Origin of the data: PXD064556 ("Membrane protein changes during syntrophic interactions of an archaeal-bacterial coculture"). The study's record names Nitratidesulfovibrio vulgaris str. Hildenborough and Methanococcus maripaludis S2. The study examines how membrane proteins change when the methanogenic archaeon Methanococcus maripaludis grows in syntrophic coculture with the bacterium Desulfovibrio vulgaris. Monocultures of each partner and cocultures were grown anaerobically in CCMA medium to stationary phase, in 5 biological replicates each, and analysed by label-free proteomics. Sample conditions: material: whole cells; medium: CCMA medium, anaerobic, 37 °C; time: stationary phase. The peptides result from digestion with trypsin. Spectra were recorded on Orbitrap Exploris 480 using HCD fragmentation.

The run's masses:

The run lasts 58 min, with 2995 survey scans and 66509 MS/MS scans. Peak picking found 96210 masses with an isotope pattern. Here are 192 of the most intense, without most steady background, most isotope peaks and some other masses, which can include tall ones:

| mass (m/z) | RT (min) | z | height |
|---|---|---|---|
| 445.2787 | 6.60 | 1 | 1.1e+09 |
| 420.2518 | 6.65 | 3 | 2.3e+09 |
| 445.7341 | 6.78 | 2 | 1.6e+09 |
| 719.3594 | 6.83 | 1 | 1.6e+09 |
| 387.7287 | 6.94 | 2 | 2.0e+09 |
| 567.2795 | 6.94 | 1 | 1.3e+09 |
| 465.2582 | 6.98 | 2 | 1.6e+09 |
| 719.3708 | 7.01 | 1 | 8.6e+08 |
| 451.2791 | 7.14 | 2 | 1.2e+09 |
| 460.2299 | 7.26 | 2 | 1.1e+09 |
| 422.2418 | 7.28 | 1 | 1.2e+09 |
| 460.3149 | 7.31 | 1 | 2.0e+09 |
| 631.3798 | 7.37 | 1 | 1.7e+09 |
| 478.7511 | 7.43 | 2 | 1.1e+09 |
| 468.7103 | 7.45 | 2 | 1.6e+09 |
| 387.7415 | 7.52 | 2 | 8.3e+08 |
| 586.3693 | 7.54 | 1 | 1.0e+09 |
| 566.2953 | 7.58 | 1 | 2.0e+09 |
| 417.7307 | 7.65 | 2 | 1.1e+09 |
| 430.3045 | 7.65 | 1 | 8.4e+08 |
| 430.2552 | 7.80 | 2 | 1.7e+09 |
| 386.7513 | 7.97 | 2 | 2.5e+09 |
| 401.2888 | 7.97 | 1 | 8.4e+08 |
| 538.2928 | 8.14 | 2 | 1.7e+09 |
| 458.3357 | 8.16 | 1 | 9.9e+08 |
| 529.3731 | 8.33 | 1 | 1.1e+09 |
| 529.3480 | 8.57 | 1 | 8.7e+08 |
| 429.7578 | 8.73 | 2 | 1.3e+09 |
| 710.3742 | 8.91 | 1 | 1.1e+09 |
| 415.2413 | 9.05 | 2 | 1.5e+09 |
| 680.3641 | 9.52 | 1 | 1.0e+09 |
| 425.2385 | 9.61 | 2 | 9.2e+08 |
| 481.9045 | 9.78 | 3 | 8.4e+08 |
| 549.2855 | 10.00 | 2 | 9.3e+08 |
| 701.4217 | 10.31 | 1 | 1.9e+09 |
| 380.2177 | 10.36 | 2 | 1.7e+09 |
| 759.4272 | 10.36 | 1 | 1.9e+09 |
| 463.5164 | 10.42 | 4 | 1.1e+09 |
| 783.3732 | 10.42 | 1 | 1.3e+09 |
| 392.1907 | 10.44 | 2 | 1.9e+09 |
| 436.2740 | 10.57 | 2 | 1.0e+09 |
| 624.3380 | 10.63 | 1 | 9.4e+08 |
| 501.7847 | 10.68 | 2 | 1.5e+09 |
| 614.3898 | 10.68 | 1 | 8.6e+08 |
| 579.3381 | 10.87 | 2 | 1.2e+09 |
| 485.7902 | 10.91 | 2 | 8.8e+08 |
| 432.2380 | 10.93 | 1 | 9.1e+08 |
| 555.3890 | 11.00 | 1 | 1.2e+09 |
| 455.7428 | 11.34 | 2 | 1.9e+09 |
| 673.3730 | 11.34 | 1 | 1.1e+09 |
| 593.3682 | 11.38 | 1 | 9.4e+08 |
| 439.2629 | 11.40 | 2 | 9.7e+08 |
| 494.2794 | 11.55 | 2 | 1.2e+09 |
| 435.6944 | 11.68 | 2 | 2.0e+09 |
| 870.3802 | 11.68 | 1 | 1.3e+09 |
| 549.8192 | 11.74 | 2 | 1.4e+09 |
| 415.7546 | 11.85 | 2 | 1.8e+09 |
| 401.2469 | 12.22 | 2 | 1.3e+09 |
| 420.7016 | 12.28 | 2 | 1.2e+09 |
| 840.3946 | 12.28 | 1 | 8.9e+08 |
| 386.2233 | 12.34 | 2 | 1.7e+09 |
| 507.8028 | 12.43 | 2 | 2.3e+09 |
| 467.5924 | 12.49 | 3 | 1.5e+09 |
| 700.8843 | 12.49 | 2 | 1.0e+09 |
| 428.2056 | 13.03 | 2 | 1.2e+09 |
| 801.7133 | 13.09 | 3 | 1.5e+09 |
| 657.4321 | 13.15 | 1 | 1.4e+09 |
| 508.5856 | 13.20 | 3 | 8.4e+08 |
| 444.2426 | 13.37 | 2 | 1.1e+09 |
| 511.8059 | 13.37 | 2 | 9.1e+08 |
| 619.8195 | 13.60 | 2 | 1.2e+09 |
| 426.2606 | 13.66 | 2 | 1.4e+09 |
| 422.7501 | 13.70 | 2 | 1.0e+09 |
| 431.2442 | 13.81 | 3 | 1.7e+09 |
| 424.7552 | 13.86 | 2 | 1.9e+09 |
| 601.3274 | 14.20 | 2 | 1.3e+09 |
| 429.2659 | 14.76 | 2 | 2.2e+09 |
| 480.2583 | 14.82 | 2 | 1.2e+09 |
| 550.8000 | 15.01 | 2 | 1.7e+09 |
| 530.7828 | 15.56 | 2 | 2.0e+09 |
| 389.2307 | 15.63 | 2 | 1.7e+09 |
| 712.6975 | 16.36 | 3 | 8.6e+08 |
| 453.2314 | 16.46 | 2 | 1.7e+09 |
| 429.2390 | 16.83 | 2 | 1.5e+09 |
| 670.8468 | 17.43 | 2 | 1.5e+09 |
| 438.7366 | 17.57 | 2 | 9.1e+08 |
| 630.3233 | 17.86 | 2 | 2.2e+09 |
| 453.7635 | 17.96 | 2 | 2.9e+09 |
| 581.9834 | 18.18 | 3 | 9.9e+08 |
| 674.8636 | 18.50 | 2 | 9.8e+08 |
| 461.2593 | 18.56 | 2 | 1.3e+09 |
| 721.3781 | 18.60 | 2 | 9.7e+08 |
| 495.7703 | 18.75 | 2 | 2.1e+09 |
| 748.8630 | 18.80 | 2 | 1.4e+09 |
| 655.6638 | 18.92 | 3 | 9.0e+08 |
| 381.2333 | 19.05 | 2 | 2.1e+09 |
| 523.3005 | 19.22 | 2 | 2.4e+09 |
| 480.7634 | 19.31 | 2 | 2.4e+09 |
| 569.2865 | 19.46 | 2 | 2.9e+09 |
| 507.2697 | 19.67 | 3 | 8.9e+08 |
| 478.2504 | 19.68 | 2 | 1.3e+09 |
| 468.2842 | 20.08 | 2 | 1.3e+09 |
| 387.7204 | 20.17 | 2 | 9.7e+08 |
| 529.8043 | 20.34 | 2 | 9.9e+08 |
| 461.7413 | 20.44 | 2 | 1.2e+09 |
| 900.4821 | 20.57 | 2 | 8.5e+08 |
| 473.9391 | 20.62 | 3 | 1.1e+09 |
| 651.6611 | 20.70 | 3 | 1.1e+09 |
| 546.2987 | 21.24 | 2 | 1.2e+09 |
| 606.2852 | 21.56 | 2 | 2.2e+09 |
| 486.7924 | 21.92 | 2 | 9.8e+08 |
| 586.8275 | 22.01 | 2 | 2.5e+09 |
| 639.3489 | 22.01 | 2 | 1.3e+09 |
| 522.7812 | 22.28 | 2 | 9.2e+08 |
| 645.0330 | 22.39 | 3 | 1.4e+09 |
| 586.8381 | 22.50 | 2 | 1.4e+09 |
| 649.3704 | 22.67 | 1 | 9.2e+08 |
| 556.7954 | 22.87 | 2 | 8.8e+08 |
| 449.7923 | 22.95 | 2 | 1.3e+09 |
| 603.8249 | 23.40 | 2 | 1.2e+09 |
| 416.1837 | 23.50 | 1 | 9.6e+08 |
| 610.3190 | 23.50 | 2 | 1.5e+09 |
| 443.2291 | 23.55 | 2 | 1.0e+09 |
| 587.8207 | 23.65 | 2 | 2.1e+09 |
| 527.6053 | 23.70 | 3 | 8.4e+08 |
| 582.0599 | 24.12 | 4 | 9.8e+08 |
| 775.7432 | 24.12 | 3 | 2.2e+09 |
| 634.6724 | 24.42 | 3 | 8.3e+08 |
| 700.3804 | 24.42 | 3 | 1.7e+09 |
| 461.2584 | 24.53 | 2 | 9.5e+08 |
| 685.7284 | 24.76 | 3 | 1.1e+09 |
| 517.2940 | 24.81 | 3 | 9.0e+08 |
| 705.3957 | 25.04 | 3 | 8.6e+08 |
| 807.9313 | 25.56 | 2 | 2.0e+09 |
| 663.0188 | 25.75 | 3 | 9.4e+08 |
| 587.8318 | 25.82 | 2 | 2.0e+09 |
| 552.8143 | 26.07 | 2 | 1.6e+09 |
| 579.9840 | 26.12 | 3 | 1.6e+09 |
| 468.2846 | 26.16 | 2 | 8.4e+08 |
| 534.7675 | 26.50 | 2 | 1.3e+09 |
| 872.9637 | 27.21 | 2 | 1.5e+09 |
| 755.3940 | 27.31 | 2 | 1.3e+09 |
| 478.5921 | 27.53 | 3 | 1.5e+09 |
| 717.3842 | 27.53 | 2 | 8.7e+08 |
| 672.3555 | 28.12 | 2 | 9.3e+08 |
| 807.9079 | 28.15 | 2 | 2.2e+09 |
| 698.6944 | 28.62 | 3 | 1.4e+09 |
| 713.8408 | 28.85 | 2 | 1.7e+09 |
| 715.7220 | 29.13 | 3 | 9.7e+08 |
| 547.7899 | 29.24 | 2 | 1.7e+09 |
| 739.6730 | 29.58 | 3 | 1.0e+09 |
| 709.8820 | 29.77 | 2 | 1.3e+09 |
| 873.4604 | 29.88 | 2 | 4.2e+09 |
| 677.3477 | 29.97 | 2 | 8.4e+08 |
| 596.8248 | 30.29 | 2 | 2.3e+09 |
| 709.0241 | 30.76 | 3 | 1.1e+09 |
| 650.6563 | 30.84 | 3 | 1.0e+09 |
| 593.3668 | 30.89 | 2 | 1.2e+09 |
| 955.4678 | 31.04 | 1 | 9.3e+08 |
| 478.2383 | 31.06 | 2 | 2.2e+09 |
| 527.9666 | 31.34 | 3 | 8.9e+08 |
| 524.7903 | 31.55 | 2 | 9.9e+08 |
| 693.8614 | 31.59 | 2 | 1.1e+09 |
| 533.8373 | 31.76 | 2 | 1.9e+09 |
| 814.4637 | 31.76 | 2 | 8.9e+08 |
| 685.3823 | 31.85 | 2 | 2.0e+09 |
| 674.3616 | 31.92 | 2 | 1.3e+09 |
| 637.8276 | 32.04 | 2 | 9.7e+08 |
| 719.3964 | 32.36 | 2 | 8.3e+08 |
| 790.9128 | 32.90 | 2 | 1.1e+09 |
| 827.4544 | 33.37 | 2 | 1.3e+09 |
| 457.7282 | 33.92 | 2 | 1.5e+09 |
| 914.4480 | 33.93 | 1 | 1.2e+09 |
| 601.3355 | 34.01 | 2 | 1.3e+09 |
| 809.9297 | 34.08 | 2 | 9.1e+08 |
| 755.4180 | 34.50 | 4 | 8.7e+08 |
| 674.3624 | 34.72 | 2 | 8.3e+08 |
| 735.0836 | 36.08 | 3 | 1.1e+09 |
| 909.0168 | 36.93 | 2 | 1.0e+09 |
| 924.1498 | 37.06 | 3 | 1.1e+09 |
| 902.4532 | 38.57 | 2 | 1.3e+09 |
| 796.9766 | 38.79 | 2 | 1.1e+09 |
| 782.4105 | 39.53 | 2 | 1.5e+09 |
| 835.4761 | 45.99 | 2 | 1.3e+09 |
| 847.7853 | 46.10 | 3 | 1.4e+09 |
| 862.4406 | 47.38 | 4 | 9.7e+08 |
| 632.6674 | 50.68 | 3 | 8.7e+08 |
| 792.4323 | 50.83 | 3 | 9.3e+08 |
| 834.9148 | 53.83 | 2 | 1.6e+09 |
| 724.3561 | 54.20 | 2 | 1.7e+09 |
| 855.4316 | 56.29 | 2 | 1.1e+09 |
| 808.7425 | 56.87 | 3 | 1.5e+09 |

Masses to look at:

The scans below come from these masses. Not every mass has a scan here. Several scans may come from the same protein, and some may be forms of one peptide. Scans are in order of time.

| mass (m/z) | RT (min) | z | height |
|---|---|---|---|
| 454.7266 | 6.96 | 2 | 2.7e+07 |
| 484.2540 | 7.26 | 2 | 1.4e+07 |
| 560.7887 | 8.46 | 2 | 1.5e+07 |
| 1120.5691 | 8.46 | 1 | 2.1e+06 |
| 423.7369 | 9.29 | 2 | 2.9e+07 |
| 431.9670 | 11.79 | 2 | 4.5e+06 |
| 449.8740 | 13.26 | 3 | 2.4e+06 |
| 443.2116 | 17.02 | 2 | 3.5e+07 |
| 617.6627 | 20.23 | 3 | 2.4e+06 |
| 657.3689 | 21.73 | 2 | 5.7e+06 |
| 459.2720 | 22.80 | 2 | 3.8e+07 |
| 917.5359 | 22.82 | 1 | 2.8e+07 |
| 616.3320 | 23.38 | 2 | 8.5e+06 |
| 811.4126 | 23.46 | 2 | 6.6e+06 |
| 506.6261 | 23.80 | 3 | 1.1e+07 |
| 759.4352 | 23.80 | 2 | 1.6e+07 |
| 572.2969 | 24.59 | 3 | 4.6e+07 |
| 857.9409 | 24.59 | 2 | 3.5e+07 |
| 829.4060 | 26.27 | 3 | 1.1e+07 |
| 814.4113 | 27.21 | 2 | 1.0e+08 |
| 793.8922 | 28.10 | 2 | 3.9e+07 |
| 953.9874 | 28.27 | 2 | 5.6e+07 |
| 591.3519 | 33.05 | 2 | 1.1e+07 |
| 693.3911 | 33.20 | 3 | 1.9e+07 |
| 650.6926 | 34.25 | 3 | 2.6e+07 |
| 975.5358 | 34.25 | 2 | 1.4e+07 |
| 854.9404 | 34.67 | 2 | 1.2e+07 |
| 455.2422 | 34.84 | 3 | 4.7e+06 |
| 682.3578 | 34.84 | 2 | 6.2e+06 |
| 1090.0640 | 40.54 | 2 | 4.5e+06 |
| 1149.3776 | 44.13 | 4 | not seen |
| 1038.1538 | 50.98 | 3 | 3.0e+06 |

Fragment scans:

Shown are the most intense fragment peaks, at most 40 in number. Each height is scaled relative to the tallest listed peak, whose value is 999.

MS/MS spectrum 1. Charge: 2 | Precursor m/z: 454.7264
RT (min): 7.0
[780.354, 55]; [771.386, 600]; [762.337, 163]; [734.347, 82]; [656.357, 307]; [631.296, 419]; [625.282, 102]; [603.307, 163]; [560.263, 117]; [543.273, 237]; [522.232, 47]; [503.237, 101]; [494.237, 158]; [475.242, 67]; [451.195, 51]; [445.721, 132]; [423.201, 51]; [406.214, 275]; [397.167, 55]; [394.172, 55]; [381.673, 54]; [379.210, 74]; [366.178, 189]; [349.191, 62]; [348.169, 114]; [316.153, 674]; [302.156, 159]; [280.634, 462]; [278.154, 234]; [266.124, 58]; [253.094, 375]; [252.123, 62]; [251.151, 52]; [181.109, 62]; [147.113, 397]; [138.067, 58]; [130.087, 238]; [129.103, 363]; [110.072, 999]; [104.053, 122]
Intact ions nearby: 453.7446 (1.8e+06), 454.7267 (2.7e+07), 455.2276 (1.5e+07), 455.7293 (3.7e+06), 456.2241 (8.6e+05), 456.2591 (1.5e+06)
Labelled peaks:
mz,ion
104.053,M immonium
110.072,H immonium
129.103,y(1)-H2O+
130.087,y(1)-NH3+
147.113,y(1)+
251.151,internal IH
252.123,b(4)++
253.094,b(2)+
266.124,internal HGA
278.154,y(2)+
280.634,b(5)++
316.153,b(6)++
348.169,b(3)-H2O+
349.191,y(3)+
366.178,b(3)+
379.210,internal IHGA
381.673,b(7)++
397.167,internal HGAM
406.214,y(4)+
423.201,internal DIHG
445.721,precursor-H2O++
475.242,a(4)+
503.237,b(4)+
543.273,y(5)+
560.263,b(5)+
631.296,b(6)+
656.357,y(6)+
734.347,a(7)+
762.337,b(7)+
771.386,y(7)+
Leading candidate: HDIHGAMK
Chance of being right: 0.99

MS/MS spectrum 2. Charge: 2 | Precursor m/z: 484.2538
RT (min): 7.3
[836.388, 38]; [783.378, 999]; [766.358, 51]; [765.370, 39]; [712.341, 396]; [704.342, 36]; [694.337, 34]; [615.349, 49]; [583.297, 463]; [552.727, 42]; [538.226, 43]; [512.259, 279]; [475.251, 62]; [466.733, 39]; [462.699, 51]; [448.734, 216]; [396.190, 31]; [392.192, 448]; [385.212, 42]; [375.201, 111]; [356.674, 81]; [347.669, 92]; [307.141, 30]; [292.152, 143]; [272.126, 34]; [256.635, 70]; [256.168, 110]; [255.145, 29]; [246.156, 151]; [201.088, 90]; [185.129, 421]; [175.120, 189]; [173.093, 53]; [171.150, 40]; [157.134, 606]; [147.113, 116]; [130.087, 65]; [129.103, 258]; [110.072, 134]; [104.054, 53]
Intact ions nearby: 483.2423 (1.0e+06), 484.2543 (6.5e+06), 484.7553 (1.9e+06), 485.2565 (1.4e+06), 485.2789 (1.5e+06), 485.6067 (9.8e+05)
Labelled peaks:
mz,ion
110.072,H immonium
157.134,a(2)+
173.093,internal AE-CO
175.120,y(1)+
185.129,b(2)+
201.088,internal AE
246.156,y(2)+
256.168,b(3)+
256.635,y(4)++
272.126,internal AEA
292.152,y(5)++
347.669,y(6)-H2O++
356.674,y(6)++
375.201,y(3)+
385.212,b(4)+
392.192,y(7)++
448.734,y(8)++
475.251,precursor-H2O++
512.259,y(4)+
583.297,y(5)+
704.342,b(7)-H2O+
712.341,y(6)+
765.370,y(7)-H2O+
766.358,y(7)-NH3+
783.378,y(7)+
Leading candidate: ALAEAHEAR
Chance of being right: 0.99

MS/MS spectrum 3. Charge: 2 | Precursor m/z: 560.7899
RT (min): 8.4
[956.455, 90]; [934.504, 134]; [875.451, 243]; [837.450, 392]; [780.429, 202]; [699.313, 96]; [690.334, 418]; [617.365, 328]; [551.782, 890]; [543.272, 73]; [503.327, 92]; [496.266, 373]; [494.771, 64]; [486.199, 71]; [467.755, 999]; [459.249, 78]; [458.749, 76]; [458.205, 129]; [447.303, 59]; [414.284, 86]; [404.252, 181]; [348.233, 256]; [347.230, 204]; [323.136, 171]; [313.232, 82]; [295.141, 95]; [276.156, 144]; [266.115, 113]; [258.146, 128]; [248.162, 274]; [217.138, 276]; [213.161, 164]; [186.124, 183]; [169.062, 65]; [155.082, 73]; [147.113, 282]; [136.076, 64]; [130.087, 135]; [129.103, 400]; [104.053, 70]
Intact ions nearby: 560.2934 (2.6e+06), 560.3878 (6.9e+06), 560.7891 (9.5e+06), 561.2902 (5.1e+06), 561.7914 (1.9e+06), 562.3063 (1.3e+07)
Labelled peaks:
mz,ion
129.103,y(1)-H2O+
130.087,y(1)-NH3+
136.076,Y immonium
147.113,y(1)+
155.082,internal GP
169.062,b(2)-H2O+
258.146,y(2)-H2O+
266.115,b(3)-H2O+
276.156,y(2)+
323.136,b(4)-H2O+
404.252,y(3)+
458.749,y(8)-H2O++
459.249,y(8)-H2O++ isotope
467.755,y(8)++
486.199,b(5)-H2O+
496.266,y(9)++
551.782,precursor-H2O++
617.365,y(5)+
699.313,b(7)-H2O+
780.429,y(6)+
837.450,y(7)+
934.504,y(8)+
956.455,b(9)-H2O+
Leading candidate: EGPGYNVKEK
Chance of being right: 0.99

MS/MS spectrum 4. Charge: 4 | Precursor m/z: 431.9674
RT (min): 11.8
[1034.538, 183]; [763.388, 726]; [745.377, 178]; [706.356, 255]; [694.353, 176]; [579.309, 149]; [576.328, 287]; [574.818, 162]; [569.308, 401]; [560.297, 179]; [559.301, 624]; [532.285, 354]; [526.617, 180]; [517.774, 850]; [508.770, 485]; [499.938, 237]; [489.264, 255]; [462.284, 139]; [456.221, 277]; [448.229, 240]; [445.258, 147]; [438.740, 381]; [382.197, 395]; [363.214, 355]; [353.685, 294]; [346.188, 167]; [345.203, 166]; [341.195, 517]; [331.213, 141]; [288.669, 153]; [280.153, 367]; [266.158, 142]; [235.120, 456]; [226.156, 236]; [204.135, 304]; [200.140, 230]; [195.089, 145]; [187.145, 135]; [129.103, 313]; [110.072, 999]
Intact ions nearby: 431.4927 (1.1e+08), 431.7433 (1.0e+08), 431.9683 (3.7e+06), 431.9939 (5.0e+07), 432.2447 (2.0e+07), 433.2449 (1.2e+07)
Labelled peaks: none
Leading candidate: no confident match
Seems to contain ions of: KPHVNIGTIGHIDHGK, charge 4, m/z 431.49; its peaks: y(2)+ 204.135, b(2)+ 226.156, y(3)+ 341.195, b(3)+ 363.214, y(4)+ 456.221, b(4)+ 462.284, y(5)+ 569.308, b(5)+ 576.328, y(7)+ 763.388, y(10)+ 1034.538

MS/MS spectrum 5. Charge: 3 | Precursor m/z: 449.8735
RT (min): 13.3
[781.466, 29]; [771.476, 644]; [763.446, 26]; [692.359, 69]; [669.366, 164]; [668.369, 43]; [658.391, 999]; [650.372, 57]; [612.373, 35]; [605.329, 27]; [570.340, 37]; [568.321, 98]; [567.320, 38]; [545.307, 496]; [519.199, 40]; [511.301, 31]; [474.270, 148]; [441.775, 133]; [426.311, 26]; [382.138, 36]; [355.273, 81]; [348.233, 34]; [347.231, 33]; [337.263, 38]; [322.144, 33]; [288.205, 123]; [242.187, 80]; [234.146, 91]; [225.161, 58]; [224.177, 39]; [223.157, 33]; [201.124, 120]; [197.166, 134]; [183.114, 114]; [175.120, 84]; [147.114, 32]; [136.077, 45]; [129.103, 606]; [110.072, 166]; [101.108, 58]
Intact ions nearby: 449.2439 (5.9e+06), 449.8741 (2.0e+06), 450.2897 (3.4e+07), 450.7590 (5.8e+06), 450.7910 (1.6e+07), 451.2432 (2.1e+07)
Labelled peaks:
mz,ion
110.072,H immonium
175.120,y(1)+
288.205,y(2)+
382.138,b(3)+
519.199,b(4)+
605.329,y(4)+
692.359,y(5)+
Leading candidate: HEDHHSWMLR
Chance of being right: 0.90
Probably mixed in: KLIAGELR, charge 2, m/z 450.29; its peaks: b(2)+ 242.187, b(3)+ 355.273, b(4)+ 426.311, y(4)+ 474.270, y(5)+ 545.307, b(6)+ 612.373, y(6)+ 658.391, y(7)+ 771.476

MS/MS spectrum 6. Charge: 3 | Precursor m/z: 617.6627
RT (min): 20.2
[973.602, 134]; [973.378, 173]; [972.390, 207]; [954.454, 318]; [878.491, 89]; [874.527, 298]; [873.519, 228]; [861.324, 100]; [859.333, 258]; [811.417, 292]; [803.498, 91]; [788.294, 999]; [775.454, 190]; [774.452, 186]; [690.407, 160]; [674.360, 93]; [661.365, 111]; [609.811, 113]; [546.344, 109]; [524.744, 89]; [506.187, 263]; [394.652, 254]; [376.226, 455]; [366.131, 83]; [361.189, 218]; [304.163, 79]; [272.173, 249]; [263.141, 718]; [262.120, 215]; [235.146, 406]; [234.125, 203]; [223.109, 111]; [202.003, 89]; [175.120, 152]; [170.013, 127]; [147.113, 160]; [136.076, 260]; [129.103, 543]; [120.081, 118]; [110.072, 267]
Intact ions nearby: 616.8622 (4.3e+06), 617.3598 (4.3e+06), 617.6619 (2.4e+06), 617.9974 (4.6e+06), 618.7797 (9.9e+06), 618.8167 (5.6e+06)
Labelled peaks:
mz,ion
110.072,H immonium
129.103,y(1)-H2O+
147.113,y(1)+
524.744,b(10)++
690.407,y(6)+
803.498,y(7)+
811.417,y(15)++
Leading candidate: TKGHDGTVDHLSTLLEK
Chance of being right: 0.90

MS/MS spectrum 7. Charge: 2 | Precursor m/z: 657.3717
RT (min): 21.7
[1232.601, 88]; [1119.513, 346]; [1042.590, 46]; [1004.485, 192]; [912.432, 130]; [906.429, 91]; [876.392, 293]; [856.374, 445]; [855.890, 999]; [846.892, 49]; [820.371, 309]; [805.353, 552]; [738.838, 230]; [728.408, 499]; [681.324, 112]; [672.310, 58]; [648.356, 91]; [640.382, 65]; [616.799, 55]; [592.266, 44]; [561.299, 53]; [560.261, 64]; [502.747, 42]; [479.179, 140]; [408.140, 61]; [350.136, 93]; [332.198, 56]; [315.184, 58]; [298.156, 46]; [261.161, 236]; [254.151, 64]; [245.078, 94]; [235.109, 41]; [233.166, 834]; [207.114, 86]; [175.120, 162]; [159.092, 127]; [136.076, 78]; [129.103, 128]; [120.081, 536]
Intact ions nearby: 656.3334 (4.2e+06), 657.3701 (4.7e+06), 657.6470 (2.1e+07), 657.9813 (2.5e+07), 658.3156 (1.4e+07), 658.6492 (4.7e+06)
Labelled peaks:
mz,ion
159.092,W immonium
175.120,y(1)+
254.151,b(3)-H2O+
561.299,b(10)-H2O++
648.356,precursor-H2O++
728.408,y(6)+
1042.590,y(8)+
Leading candidate: ASLWKPLSQQR
Chance of being right: 0.60
Other possibilities: another sequence or form (prob. 0.40)

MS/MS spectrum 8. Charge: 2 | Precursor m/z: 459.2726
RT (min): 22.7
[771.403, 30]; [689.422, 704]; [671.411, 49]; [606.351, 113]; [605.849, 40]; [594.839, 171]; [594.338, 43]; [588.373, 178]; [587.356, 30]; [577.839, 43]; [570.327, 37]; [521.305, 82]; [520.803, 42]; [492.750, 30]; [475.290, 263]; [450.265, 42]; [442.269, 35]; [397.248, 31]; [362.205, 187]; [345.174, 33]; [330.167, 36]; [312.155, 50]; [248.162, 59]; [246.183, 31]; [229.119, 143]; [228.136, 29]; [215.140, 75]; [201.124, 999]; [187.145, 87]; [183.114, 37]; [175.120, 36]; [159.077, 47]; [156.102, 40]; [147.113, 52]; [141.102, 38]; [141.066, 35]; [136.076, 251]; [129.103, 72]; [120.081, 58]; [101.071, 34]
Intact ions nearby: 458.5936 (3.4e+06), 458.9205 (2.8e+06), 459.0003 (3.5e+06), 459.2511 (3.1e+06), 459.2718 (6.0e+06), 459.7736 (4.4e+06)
Labelled peaks:
mz,ion
129.103,y(1)-H2O+
147.113,y(1)+
187.145,internal IT-CO
201.124,a(2)+
215.140,internal IT
228.136,internal IN
229.119,b(2)+
248.162,y(2)+
312.155,b(3)-H2O+
330.167,b(3)+
345.174,y(3)-NH3+
362.205,y(3)+
442.269,internal TLIN
450.265,precursor-H2O++
475.290,y(4)+
588.373,y(5)+
671.411,y(6)-H2O+
689.422,y(6)+
Leading candidate: DITLINTK
Chance of being right: 0.99

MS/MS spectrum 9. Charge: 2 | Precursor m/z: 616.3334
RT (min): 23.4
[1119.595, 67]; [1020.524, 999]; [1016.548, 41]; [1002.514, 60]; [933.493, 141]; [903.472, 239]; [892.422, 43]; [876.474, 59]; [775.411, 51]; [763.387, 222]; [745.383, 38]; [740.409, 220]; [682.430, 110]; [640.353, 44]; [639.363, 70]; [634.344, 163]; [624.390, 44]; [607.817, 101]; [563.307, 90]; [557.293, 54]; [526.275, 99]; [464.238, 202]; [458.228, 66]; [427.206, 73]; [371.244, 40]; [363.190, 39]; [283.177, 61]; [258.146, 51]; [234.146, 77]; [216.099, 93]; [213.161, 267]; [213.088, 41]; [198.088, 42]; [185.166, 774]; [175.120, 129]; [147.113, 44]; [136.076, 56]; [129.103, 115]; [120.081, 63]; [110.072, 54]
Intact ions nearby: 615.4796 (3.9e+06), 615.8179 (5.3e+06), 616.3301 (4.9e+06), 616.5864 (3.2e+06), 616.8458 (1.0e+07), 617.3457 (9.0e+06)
Labelled peaks:
mz,ion
110.072,H immonium
136.076,Y immonium
175.120,y(1)+
198.088,b(3)-H2O+
216.099,b(3)+
427.206,y(3)+
526.275,y(4)+
607.817,precursor-NH3++
639.363,y(5)+
740.409,y(6)+
903.472,y(7)+
1016.548,y(8)+
Leading candidate: GGTLYTLVHDR
Chance of being right: 0.90

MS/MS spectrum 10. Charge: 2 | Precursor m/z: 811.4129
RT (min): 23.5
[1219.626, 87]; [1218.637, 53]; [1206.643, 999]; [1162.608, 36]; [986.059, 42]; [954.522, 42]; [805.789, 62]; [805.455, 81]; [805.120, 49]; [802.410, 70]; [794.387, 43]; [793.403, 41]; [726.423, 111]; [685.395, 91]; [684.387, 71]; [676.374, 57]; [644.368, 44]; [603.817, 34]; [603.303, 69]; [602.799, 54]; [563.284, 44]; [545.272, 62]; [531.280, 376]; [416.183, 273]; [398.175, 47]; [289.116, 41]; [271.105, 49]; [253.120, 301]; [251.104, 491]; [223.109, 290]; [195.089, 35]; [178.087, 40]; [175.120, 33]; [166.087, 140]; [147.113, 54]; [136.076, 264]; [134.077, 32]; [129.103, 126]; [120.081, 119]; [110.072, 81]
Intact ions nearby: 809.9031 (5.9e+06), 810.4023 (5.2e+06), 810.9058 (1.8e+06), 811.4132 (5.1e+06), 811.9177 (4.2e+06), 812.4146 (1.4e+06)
Labelled peaks: none
Leading candidate: not identified

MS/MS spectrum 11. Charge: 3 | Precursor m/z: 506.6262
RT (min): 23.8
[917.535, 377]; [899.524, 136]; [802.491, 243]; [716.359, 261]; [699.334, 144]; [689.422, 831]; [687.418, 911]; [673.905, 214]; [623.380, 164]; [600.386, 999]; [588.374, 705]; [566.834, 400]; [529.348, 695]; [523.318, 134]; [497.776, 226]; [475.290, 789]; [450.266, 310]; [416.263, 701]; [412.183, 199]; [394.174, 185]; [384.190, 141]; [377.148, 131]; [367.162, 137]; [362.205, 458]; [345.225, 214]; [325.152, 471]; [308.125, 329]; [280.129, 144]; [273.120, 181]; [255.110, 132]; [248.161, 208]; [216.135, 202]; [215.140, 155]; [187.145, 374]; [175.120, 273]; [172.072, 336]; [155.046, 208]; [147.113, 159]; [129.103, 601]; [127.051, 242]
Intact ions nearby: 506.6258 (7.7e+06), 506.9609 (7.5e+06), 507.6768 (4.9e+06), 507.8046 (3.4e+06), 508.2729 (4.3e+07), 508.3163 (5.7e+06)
Compared with scan 8, this peptide measures about 600.33 Da heavier. Recurring here: that scan's y(1)+, y(2)+, y(3)+, y(4)+, y(5)+ and y(6)+.
Labelled peaks:
mz,ion
129.103,y(1)-H2O+
147.113,y(1)+
155.046,b(2)-NH3+
172.072,b(2)+
187.145,internal TI-CO
215.140,internal TI
216.135,internal SK
248.161,y(2)+
255.110,b(3)-H2O+
273.120,b(3)+
362.205,y(3)+
450.266,y(8)-H2O++
475.290,y(4)+
523.318,y(9)++
566.834,y(10)++
588.374,y(5)+
623.380,y(11)++
673.905,y(12)++
689.422,y(6)+
699.334,b(7)-NH3+
716.359,b(7)+
899.524,y(8)-H2O+
917.535,y(8)+
Leading candidate: GNTISKDITLINTK
Chance of being right: 0.99

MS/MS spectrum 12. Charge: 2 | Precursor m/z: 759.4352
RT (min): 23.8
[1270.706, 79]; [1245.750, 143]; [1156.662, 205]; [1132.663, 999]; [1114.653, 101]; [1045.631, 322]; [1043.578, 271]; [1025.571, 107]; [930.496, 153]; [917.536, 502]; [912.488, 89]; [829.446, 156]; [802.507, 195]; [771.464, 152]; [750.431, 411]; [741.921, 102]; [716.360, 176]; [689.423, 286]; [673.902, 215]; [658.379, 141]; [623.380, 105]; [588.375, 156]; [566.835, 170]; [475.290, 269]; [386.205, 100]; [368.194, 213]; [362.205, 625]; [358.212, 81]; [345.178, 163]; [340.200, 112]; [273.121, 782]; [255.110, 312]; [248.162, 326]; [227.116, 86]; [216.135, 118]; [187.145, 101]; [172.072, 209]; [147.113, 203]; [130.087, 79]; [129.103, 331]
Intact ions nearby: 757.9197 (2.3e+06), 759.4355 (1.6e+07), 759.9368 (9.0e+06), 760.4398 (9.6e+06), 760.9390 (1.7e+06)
Same neutral mass as scan 11, at another charge and at about the same time. Recurring here: scan 11's y(3)+, y(4)+, y(5)+, y(6)+, y(8)+, y(10)++, y(11)++ and y(12)++.
Labelled peaks:
mz,ion
129.103,y(1)-H2O+
130.087,y(1)-NH3+
147.113,y(1)+
172.072,b(2)+
216.135,internal SK
248.162,y(2)+
255.110,b(3)-H2O+
273.121,b(3)+
345.178,y(3)-NH3+
358.212,a(4)+
362.205,y(3)+
368.194,b(4)-H2O+
386.205,b(4)+
475.290,y(4)+
566.835,y(10)++
588.375,y(5)+
623.380,y(11)++
673.902,y(12)++
689.423,y(6)+
716.360,b(7)+
750.431,precursor-H2O++
802.507,y(7)+
829.446,b(8)+
912.488,b(9)-H2O+
917.536,y(8)+
930.496,b(9)+
1025.571,b(10)-H2O+
1043.578,b(10)+
1045.631,y(9)+
1114.653,y(10)-H2O+
1132.663,y(10)+
1156.662,b(11)+
1245.750,y(11)+
1270.706,b(12)+
Leading candidate: GNTISKDITLINTK
Chance of being right: 0.99

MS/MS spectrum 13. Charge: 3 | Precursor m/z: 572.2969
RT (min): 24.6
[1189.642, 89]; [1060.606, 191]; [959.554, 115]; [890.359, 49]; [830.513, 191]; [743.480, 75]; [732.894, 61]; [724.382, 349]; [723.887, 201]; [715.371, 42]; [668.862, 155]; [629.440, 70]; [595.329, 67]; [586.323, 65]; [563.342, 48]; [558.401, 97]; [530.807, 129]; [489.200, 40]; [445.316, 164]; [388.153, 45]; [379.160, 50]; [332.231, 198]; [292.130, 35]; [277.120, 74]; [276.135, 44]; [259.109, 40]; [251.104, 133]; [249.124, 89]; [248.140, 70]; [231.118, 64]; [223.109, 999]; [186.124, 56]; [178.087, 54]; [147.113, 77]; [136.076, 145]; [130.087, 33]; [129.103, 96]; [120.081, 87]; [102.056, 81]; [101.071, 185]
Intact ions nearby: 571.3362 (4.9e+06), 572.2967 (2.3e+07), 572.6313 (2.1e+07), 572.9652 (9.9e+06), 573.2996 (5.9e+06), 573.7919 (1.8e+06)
Labelled peaks:
mz,ion
101.071,Q immonium
102.056,E immonium
120.081,F immonium
129.103,y(1)-H2O+
130.087,y(1)-NH3+
136.076,Y immonium
147.113,y(1)+
186.124,internal GK
223.109,a(2)+
248.140,internal QF-CO
249.124,internal FE-CO
251.104,b(2)+
259.109,internal FE-H2O
276.135,internal QF
277.120,internal FE
292.130,internal YQ
332.231,y(3)+
379.160,b(3)+
445.316,y(4)+
530.807,y(10)++
558.401,y(5)+
586.323,y(11)-H2O++
595.329,y(11)++
629.440,y(6)+
668.862,y(12)++
723.887,y(13)-H2O++
724.382,y(13)-NH3++
732.894,y(13)++
743.480,y(7)+
830.513,y(8)+
959.554,y(9)+
1060.606,y(10)+
1189.642,y(11)+
Leading candidate: SYQFETESNALIGKK
Chance of being right: 0.99

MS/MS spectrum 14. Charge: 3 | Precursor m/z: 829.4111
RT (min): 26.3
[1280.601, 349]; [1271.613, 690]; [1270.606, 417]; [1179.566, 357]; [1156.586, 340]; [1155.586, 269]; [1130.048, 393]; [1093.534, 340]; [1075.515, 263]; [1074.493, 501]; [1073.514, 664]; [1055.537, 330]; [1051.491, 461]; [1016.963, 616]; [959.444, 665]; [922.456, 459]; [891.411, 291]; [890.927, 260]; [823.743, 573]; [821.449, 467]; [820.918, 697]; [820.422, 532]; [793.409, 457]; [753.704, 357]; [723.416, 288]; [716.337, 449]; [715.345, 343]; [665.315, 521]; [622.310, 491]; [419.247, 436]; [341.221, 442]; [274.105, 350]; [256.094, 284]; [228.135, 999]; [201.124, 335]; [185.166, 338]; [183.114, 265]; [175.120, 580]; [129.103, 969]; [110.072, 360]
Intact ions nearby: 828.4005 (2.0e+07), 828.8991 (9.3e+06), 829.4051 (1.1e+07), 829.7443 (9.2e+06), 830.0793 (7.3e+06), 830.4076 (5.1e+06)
Labelled peaks:
mz,ion
110.072,H immonium
175.120,y(1)+
183.114,internal SL-H2O
201.124,internal SL
228.135,b(3)+
256.094,internal DAS-H2O
274.105,internal DAS
341.221,b(4)+
419.247,y(3)+
665.315,y(5)+
753.704,y(19)+++
793.409,y(6)+
823.743,precursor-NH3+++
890.927,y(15)++
922.456,y(7)+
959.444,y(16)++
1016.963,y(17)++
1051.491,y(8)+
1073.514,y(18)++
1075.515,b(11)-H2O+
1093.534,b(11)+
1130.048,y(19)++
1179.566,y(9)+
1280.601,y(10)+
Leading candidate: GAVILDHNDASLTQEEKMDIMR
Chance of being right: 0.99

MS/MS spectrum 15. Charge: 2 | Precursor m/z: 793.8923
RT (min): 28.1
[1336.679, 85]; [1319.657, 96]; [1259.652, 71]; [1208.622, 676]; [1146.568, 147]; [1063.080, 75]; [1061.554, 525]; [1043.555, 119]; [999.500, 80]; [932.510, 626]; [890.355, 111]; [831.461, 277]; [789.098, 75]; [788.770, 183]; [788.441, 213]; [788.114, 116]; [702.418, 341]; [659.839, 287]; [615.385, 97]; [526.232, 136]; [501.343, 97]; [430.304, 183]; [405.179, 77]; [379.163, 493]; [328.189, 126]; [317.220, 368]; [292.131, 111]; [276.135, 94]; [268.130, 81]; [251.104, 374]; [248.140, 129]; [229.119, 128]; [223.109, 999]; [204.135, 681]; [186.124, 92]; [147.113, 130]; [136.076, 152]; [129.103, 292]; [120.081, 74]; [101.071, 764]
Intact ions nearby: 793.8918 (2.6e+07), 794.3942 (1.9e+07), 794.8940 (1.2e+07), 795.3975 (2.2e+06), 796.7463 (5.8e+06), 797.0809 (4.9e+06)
Against scan 13, the neutral mass is about 128.10 Da lighter. The peaks in common include scan 13's b(2)+, b(3)+ and y(1)+. Moved by the same mass: scan 13's y(3)+ to 204.135 (y(2)+ here), y(4)+ to 317.220 (y(3)+ here), y(5)+ to 430.304 (y(4)+ here), y(6)+ to 501.343 (y(5)+ here), y(7)+ to 615.385 (y(6)+ here).
Labelled peaks:
mz,ion
101.071,Q immonium
120.081,F immonium
129.103,y(1)-H2O+
136.076,Y immonium
147.113,y(1)+
186.124,y(2)-H2O+
204.135,y(2)+
223.109,a(2)+
248.140,internal QF-CO
251.104,b(2)+
276.135,internal QF
292.131,internal YQ
317.220,y(3)+
379.163,b(3)+
405.179,internal QFE
430.304,y(4)+
501.343,y(5)+
526.232,b(4)+
615.385,y(6)+
659.839,y(12)-H2O++
702.418,y(7)+
831.461,y(8)+
932.510,y(9)+
1061.554,y(10)+
1208.622,y(11)+
1319.657,y(12)-NH3+
1336.679,y(12)+
Leading candidate: SYQFETESNALIGK
Chance of being right: 0.99

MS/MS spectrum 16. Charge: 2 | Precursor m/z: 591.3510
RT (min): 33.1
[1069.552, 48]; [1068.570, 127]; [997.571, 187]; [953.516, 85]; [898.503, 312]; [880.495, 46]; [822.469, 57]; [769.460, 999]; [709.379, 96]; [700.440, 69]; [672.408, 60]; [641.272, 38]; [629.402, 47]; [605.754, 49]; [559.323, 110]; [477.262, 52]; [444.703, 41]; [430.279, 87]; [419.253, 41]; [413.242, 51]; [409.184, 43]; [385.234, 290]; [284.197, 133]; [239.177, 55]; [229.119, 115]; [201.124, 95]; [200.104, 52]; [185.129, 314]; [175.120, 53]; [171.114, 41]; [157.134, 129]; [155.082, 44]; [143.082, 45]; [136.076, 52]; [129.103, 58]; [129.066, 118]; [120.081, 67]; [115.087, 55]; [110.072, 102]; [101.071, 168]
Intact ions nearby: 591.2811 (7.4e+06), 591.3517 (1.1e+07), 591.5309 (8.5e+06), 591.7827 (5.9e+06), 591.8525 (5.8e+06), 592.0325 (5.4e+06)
Labelled peaks:
mz,ion
157.134,a(2)+
171.114,internal AV
175.120,y(1)+
185.129,b(2)+
201.124,internal VE-CO
229.119,internal VE
284.197,b(3)+
385.234,y(7)++
413.242,b(4)+
430.279,y(4)+
559.323,y(5)+
672.408,y(6)+
769.460,y(7)+
880.495,y(8)-H2O+
898.503,y(8)+
997.571,y(9)+
Leading candidate: LAVEPLEALAR
Chance of being right: 0.99

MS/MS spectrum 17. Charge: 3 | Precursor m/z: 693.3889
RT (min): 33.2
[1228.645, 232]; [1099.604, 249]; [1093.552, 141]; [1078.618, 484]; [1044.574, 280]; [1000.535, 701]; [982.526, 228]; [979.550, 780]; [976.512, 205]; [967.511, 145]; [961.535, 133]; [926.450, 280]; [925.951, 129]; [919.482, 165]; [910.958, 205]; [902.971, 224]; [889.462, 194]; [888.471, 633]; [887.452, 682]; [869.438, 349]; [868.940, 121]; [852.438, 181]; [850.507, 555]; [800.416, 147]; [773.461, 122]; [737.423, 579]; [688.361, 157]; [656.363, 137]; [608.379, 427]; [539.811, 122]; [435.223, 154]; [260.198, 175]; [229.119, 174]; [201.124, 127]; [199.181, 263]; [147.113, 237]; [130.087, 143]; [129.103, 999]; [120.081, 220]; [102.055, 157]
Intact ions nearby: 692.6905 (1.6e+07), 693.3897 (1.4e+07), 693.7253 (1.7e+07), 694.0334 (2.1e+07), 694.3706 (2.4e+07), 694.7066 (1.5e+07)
Labelled peaks:
mz,ion
102.055,E immonium
129.103,y(1)-H2O+
130.087,y(1)-NH3+
147.113,y(1)+
201.124,internal IS
229.119,internal VE
260.198,y(2)+
435.223,b(9)-H2O++
539.811,y(9)++
608.379,y(5)+
656.363,b(6)+
737.423,y(6)+
800.416,b(8)+
850.507,y(7)+
869.438,b(9)-H2O+
887.452,b(9)+
961.535,y(8)-H2O+
979.550,y(8)+
982.526,b(10)-H2O+
1000.535,b(10)+
1078.618,y(9)+
1099.604,b(11)+
1228.645,b(12)+
Leading candidate: KIGDEISGSIVELEGYKLK
Chance of being right: 0.99

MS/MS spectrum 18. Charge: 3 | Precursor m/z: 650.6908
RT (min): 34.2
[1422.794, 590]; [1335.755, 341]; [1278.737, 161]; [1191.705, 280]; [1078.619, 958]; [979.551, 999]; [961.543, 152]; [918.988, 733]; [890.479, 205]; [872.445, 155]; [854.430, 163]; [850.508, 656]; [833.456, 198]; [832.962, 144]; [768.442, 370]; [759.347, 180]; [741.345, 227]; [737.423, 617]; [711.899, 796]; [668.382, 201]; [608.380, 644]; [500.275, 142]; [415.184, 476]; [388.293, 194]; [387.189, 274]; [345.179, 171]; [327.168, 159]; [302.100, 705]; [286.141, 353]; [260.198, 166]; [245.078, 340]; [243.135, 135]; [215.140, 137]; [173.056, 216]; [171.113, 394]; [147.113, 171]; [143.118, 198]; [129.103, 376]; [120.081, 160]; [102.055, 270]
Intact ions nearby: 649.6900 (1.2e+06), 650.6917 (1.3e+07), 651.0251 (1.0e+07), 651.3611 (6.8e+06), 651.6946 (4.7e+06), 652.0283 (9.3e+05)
Against scan 17, this peptide measures about 128.09 Da lighter. Recurring here: scan 17's y(1)+, y(2)+, y(5)+, y(6)+, y(7)+, y(8)+ and y(9)+. Moved by the same mass: scan 17's b(10)+ to 872.445 (b(9)+ here).
Labelled peaks:
mz,ion
102.055,E immonium
129.103,y(1)-H2O+
143.118,a(2)+
147.113,y(1)+
171.113,b(2)+
173.056,internal GD
215.140,internal EI-CO
243.135,internal EI
245.078,internal DE
260.198,y(2)+
286.141,b(3)+
302.100,internal GDE
345.179,internal ISGS
387.189,a(4)+
388.293,y(3)+
415.184,b(4)+
608.380,y(5)+
668.382,y(12)++
711.899,y(13)++
737.423,y(6)+
741.345,b(8)-H2O+
768.442,y(14)++
832.962,y(15)++
833.456,y(15)++ isotope
850.508,y(7)+
854.430,b(9)-H2O+
872.445,b(9)+
890.479,y(16)++
918.988,y(17)++
961.543,y(8)-H2O+
979.551,y(8)+
1078.619,y(9)+
1191.705,y(10)+
1278.737,y(11)+
1335.755,y(12)+
1422.794,y(13)+
Leading candidate: IGDEISGSIVELEGYKLK
Chance of being right: 0.99

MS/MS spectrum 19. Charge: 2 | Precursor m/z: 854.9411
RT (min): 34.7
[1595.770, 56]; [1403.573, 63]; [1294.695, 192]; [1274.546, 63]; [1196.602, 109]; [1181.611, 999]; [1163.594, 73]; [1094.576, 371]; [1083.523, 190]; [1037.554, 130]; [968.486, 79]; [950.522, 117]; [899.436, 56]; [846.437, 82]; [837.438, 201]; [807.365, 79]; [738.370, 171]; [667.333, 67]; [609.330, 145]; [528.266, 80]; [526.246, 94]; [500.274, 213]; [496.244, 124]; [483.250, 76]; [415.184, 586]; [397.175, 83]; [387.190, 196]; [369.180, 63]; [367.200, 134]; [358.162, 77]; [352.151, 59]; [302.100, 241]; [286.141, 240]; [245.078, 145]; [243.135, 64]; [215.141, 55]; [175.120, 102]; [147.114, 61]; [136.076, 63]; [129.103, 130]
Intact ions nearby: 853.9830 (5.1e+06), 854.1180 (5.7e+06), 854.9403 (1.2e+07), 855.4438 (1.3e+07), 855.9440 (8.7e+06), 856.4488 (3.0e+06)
Compared with scan 18, the neutral mass is about 241.18 Da lighter. Shared peaks include that scan's b(3)+, b(4)+ and y(1)+. Shifted by that mass: scan 18's y(5)+ to 367.200 (y(3)+ here), y(6)+ to 496.244 (y(4)+ here), y(7)+ to 609.330 (y(5)+ here), y(8)+ to 738.370 (y(6)+ here), y(9)+ to 837.438 (y(7)+ here).
Labelled peaks:
mz,ion
129.103,y(1)-H2O+
136.076,Y immonium
147.114,y(1)+
215.141,internal EI-CO
243.135,internal EI
245.078,internal DE
286.141,b(3)+
302.100,internal GDE
358.162,internal DEI
367.200,y(3)+
387.190,a(4)+
397.175,b(4)-H2O+
415.184,b(4)+
496.244,y(4)+
500.274,a(5)+
528.266,b(5)+
609.330,y(5)+
738.370,y(6)+
837.438,y(7)+
950.522,y(8)+
1037.554,y(9)+
1094.576,y(10)+
1163.594,y(11)-H2O+
1181.611,y(11)+
1294.695,y(12)+
Leading candidate: IGDEISGSIVELEGYK
Chance of being right: 0.99

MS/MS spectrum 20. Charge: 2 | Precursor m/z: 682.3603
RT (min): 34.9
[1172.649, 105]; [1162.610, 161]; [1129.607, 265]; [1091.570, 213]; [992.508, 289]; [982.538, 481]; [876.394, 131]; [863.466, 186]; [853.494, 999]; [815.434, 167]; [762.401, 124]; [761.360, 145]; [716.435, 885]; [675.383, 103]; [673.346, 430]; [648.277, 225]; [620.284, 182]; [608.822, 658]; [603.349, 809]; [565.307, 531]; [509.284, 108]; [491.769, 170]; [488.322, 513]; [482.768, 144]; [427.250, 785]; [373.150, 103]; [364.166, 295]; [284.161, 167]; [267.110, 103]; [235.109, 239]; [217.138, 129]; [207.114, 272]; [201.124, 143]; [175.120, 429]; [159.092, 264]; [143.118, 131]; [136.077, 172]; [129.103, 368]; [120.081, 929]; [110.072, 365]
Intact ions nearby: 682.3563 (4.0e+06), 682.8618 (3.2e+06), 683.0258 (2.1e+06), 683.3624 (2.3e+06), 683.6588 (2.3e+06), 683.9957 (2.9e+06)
Labelled peaks:
mz,ion
110.072,H immonium
120.081,F immonium
175.120,y(1)+
201.124,internal SL
207.114,a(2)+
235.109,b(2)+
267.110,internal EH
364.166,b(3)-H2O+
427.250,y(7)++
482.768,y(8)-H2O++
488.322,y(4)+
491.769,y(8)++
565.307,y(9)++
603.349,y(5)+
608.822,y(10)++
620.284,a(5)+
648.277,b(5)+
673.346,precursor-H2O++
716.435,y(6)+
761.360,b(6)+
853.494,y(7)+
876.394,b(7)+
982.538,y(8)+
1129.607,y(9)+
Leading candidate: FSFEHIDSLLR
Chance of being right: 0.99
Probably mixed in: WGELGIDLAVETSGTVKDR, charge 3, m/z 682.69; its peaks: b(3)+ 373.150, y(6)+ 675.383, y(8)+ 863.466, y(9)+ 992.508, y(10)+ 1091.570, y(11)+ 1162.610

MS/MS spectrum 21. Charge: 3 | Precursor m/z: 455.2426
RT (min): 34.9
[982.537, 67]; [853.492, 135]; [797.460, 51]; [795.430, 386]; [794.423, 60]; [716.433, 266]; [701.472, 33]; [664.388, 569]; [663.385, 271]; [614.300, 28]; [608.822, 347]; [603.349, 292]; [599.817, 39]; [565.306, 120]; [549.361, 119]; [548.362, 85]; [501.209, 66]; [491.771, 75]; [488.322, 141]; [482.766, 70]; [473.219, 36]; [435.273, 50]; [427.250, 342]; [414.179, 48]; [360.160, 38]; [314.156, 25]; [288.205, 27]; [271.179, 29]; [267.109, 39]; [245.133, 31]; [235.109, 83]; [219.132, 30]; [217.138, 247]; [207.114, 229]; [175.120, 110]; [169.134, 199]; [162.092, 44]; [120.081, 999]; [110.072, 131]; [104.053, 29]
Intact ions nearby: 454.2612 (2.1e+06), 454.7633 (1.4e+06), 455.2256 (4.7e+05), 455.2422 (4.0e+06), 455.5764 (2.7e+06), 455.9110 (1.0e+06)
Same neutral mass as scan 20, at another charge and at about the same time. Shared peaks include scan 20's y(5)+, y(6)+, y(7)+, y(7)++, y(8)+, y(8)++, y(9)++ and y(10)++.
Labelled peaks:
mz,ion
110.072,H immonium
120.081,F immonium
175.120,y(1)+
207.114,a(2)+
235.109,b(2)+
267.109,internal EH
271.179,y(2)-NH3+
288.205,y(2)+
414.179,internal FEH
427.250,y(7)++
482.766,y(8)-H2O++
488.322,y(4)+
491.771,y(8)++
501.209,internal SFEH
565.306,y(9)++
599.817,y(10)-H2O++
603.349,y(5)+
608.822,y(10)++
716.433,y(6)+
853.492,y(7)+
982.537,y(8)+
Leading candidate: FSFEHIDSLLR
Chance of being right: 0.99
Probably mixed in: IMDIFLR, charge 2, m/z 454.26; its peaks: b(2)+ 245.133, b(3)+ 360.160, y(3)+ 435.273, y(5)+ 663.385, y(6)+ 794.423

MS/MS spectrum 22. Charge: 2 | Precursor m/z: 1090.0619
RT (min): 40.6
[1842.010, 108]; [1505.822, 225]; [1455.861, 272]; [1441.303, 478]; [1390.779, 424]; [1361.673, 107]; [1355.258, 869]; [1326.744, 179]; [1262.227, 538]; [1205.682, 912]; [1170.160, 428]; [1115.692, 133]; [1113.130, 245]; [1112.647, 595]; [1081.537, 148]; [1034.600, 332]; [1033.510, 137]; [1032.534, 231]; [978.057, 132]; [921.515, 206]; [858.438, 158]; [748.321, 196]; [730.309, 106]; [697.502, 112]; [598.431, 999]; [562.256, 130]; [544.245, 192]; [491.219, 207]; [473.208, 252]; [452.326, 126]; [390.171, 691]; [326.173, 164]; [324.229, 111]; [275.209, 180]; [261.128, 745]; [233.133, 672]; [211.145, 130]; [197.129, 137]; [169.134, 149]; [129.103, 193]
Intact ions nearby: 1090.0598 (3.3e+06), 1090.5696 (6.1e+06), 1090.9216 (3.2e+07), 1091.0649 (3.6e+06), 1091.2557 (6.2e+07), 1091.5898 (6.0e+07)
Labelled peaks:
mz,ion
129.103,y(1)-H2O+
390.171,y(3)-NH3+
1033.510,y(9)+
1081.537,precursor-NH3++
1361.673,y(12)+
Leading candidate: IGFGGSVTVQSLNIAEQAMEK
Chance of being right: 0.60
Other possibilities: another sequence or form (prob. 0.40)
Probably mixed in: M[Oxidation]LETAGEIADGVLINASNPKDFEAAVPLIKK, charge 3, m/z 1090.93; its peaks: b(2)+ 261.128, y(2)+ 275.209, b(4)+ 491.219, b(5)+ 562.256, y(5)+ 598.431, y(6)+ 697.502, b(7)+ 748.321, y(13)+ 1455.861, y(17)+ 1842.010

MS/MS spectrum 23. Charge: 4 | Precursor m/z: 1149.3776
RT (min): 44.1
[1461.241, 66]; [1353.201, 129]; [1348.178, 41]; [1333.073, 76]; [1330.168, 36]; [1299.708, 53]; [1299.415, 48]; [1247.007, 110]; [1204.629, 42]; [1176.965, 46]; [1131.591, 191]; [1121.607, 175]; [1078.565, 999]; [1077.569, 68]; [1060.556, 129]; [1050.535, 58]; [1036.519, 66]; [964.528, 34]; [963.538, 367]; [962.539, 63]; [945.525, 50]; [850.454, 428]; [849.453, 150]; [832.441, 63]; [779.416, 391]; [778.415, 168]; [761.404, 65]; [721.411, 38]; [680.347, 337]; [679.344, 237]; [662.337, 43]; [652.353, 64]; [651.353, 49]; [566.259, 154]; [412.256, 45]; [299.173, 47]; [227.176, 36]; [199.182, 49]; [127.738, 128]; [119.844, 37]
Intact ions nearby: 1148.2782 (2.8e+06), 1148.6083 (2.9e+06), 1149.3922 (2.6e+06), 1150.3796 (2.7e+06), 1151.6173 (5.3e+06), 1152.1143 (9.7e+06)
Labelled peaks: none
Leading candidate: none found

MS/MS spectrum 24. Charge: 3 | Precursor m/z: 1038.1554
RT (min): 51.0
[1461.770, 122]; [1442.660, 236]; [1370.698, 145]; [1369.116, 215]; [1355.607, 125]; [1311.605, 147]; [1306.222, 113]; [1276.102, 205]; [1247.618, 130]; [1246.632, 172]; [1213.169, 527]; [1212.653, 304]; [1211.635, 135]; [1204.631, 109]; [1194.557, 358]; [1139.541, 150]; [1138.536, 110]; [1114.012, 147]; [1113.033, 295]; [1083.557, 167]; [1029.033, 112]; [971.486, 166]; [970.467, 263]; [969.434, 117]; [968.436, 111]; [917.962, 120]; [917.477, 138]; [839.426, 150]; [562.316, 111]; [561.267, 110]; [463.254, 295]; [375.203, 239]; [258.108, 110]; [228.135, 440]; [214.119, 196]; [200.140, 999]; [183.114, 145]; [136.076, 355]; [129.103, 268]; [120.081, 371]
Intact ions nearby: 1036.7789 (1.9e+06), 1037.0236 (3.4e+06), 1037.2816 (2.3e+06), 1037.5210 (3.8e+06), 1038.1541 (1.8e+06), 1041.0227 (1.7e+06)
Labelled peaks:
mz,ion
120.081,F immonium
129.103,y(1)-H2O+
136.076,Y immonium
200.140,a(2)+
228.135,b(2)+
375.203,b(3)+
463.254,y(5)+
561.267,b(5)+
562.316,y(6)+
839.426,y(8)+
970.467,y(9)+
1083.557,y(10)+
1113.033,y(20)++
1194.557,y(21)++
1246.632,y(11)+
1276.102,y(22)++
1311.605,y(23)++
1369.116,y(24)++
1442.660,y(25)++
Leading candidate: NLFDAYYFEDGSEVSKYIMNYVGTGTK selected as M+1
Chance of being right: 0.90

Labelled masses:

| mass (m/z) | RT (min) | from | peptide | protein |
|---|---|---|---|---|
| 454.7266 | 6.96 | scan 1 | HDIHGAMK | rps6e |
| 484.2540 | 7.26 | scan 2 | ALAEAHEAR | Conserved domain protein (Q725I4) |
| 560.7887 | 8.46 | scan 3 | EGPGYNVKEK | rps6e |
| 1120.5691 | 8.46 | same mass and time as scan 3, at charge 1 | EGPGYNVKEK | rps6e |
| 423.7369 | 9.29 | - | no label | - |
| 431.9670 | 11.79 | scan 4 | no label | - |
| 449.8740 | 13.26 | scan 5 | HEDHHSWMLR | Conserved domain protein (Q725I4) |
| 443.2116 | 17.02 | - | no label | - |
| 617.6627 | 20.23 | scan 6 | TKGHDGTVDHLSTLLEK | Conserved domain protein (Q725I4) |
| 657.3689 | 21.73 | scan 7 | ASLWKPLSQQR (uncertain) | Radical SAM domain protein (Q72C80), if the peptide is right |
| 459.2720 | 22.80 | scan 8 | DITLINTK | rps6e |
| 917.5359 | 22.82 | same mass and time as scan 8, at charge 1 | DITLINTK | rps6e |
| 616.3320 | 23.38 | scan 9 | GGTLYTLVHDR | Radical SAM domain protein (Q72C80) |
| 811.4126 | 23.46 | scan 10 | no label | - |
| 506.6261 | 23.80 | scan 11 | GNTISKDITLINTK | rps6e |
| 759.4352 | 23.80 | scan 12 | GNTISKDITLINTK | rps6e |
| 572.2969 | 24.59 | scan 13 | SYQFETESNALIGKK | rps6e |
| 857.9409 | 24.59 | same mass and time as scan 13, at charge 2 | SYQFETESNALIGKK | rps6e |
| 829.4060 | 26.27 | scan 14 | GAVILDHNDASLTQEEKMDIMR | LUD domain-containing protein (Q6M046) |
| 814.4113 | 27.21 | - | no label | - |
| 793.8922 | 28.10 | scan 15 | SYQFETESNALIGK | rps6e |
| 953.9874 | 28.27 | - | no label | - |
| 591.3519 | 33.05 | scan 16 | LAVEPLEALAR | Conserved domain protein (Q725I4) |
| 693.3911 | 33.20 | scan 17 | KIGDEISGSIVELEGYKLK | rps6e |
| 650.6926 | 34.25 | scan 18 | IGDEISGSIVELEGYKLK | rps6e |
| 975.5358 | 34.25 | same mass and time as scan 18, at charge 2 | IGDEISGSIVELEGYKLK | rps6e |
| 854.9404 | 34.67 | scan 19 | IGDEISGSIVELEGYK | rps6e |
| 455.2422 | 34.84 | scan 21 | FSFEHIDSLLR | Conserved domain protein (Q725I4) |
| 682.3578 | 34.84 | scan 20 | FSFEHIDSLLR | Conserved domain protein (Q725I4) |
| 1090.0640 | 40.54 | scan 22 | IGFGGSVTVQSLNIAEQAMEK (uncertain) | LUD domain-containing protein (Q6M046), if the peptide is right |
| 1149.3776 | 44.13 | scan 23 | no label | - |
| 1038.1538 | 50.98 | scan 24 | NLFDAYYFEDGSEVSKYIMNYVGTGTK selected as M+1 | LUD domain-containing protein (Q6M046) |

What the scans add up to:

- Scans 1, 3, 8, 11, 12, 13, 15, 17, 18 and 19: 9 peptides of Small ribosomal subunit protein eS6 (rps6e, Q6LXY7, Methanococcus maripaludis). These scans cover residues 15-47, 61-68, 75-84 and 94-107 of its 124 residues.
- Scans 2, 5, 6, 16, 20 and 21: 5 peptides of Conserved domain protein (DVU_3165, Q725I4, Nitratidesulfovibrio vulgaris). These scans cover residues 4-14, 93-101, 144-153 and 257-284 of its 286 residues.
- Scans 14 and 24: 2 peptides of LUD domain-containing protein (MMP0425, Q6M046, Methanococcus maripaludis). These scans cover residues 23-49 and 71-92 of its 213 residues. Scan 22 may belong here too.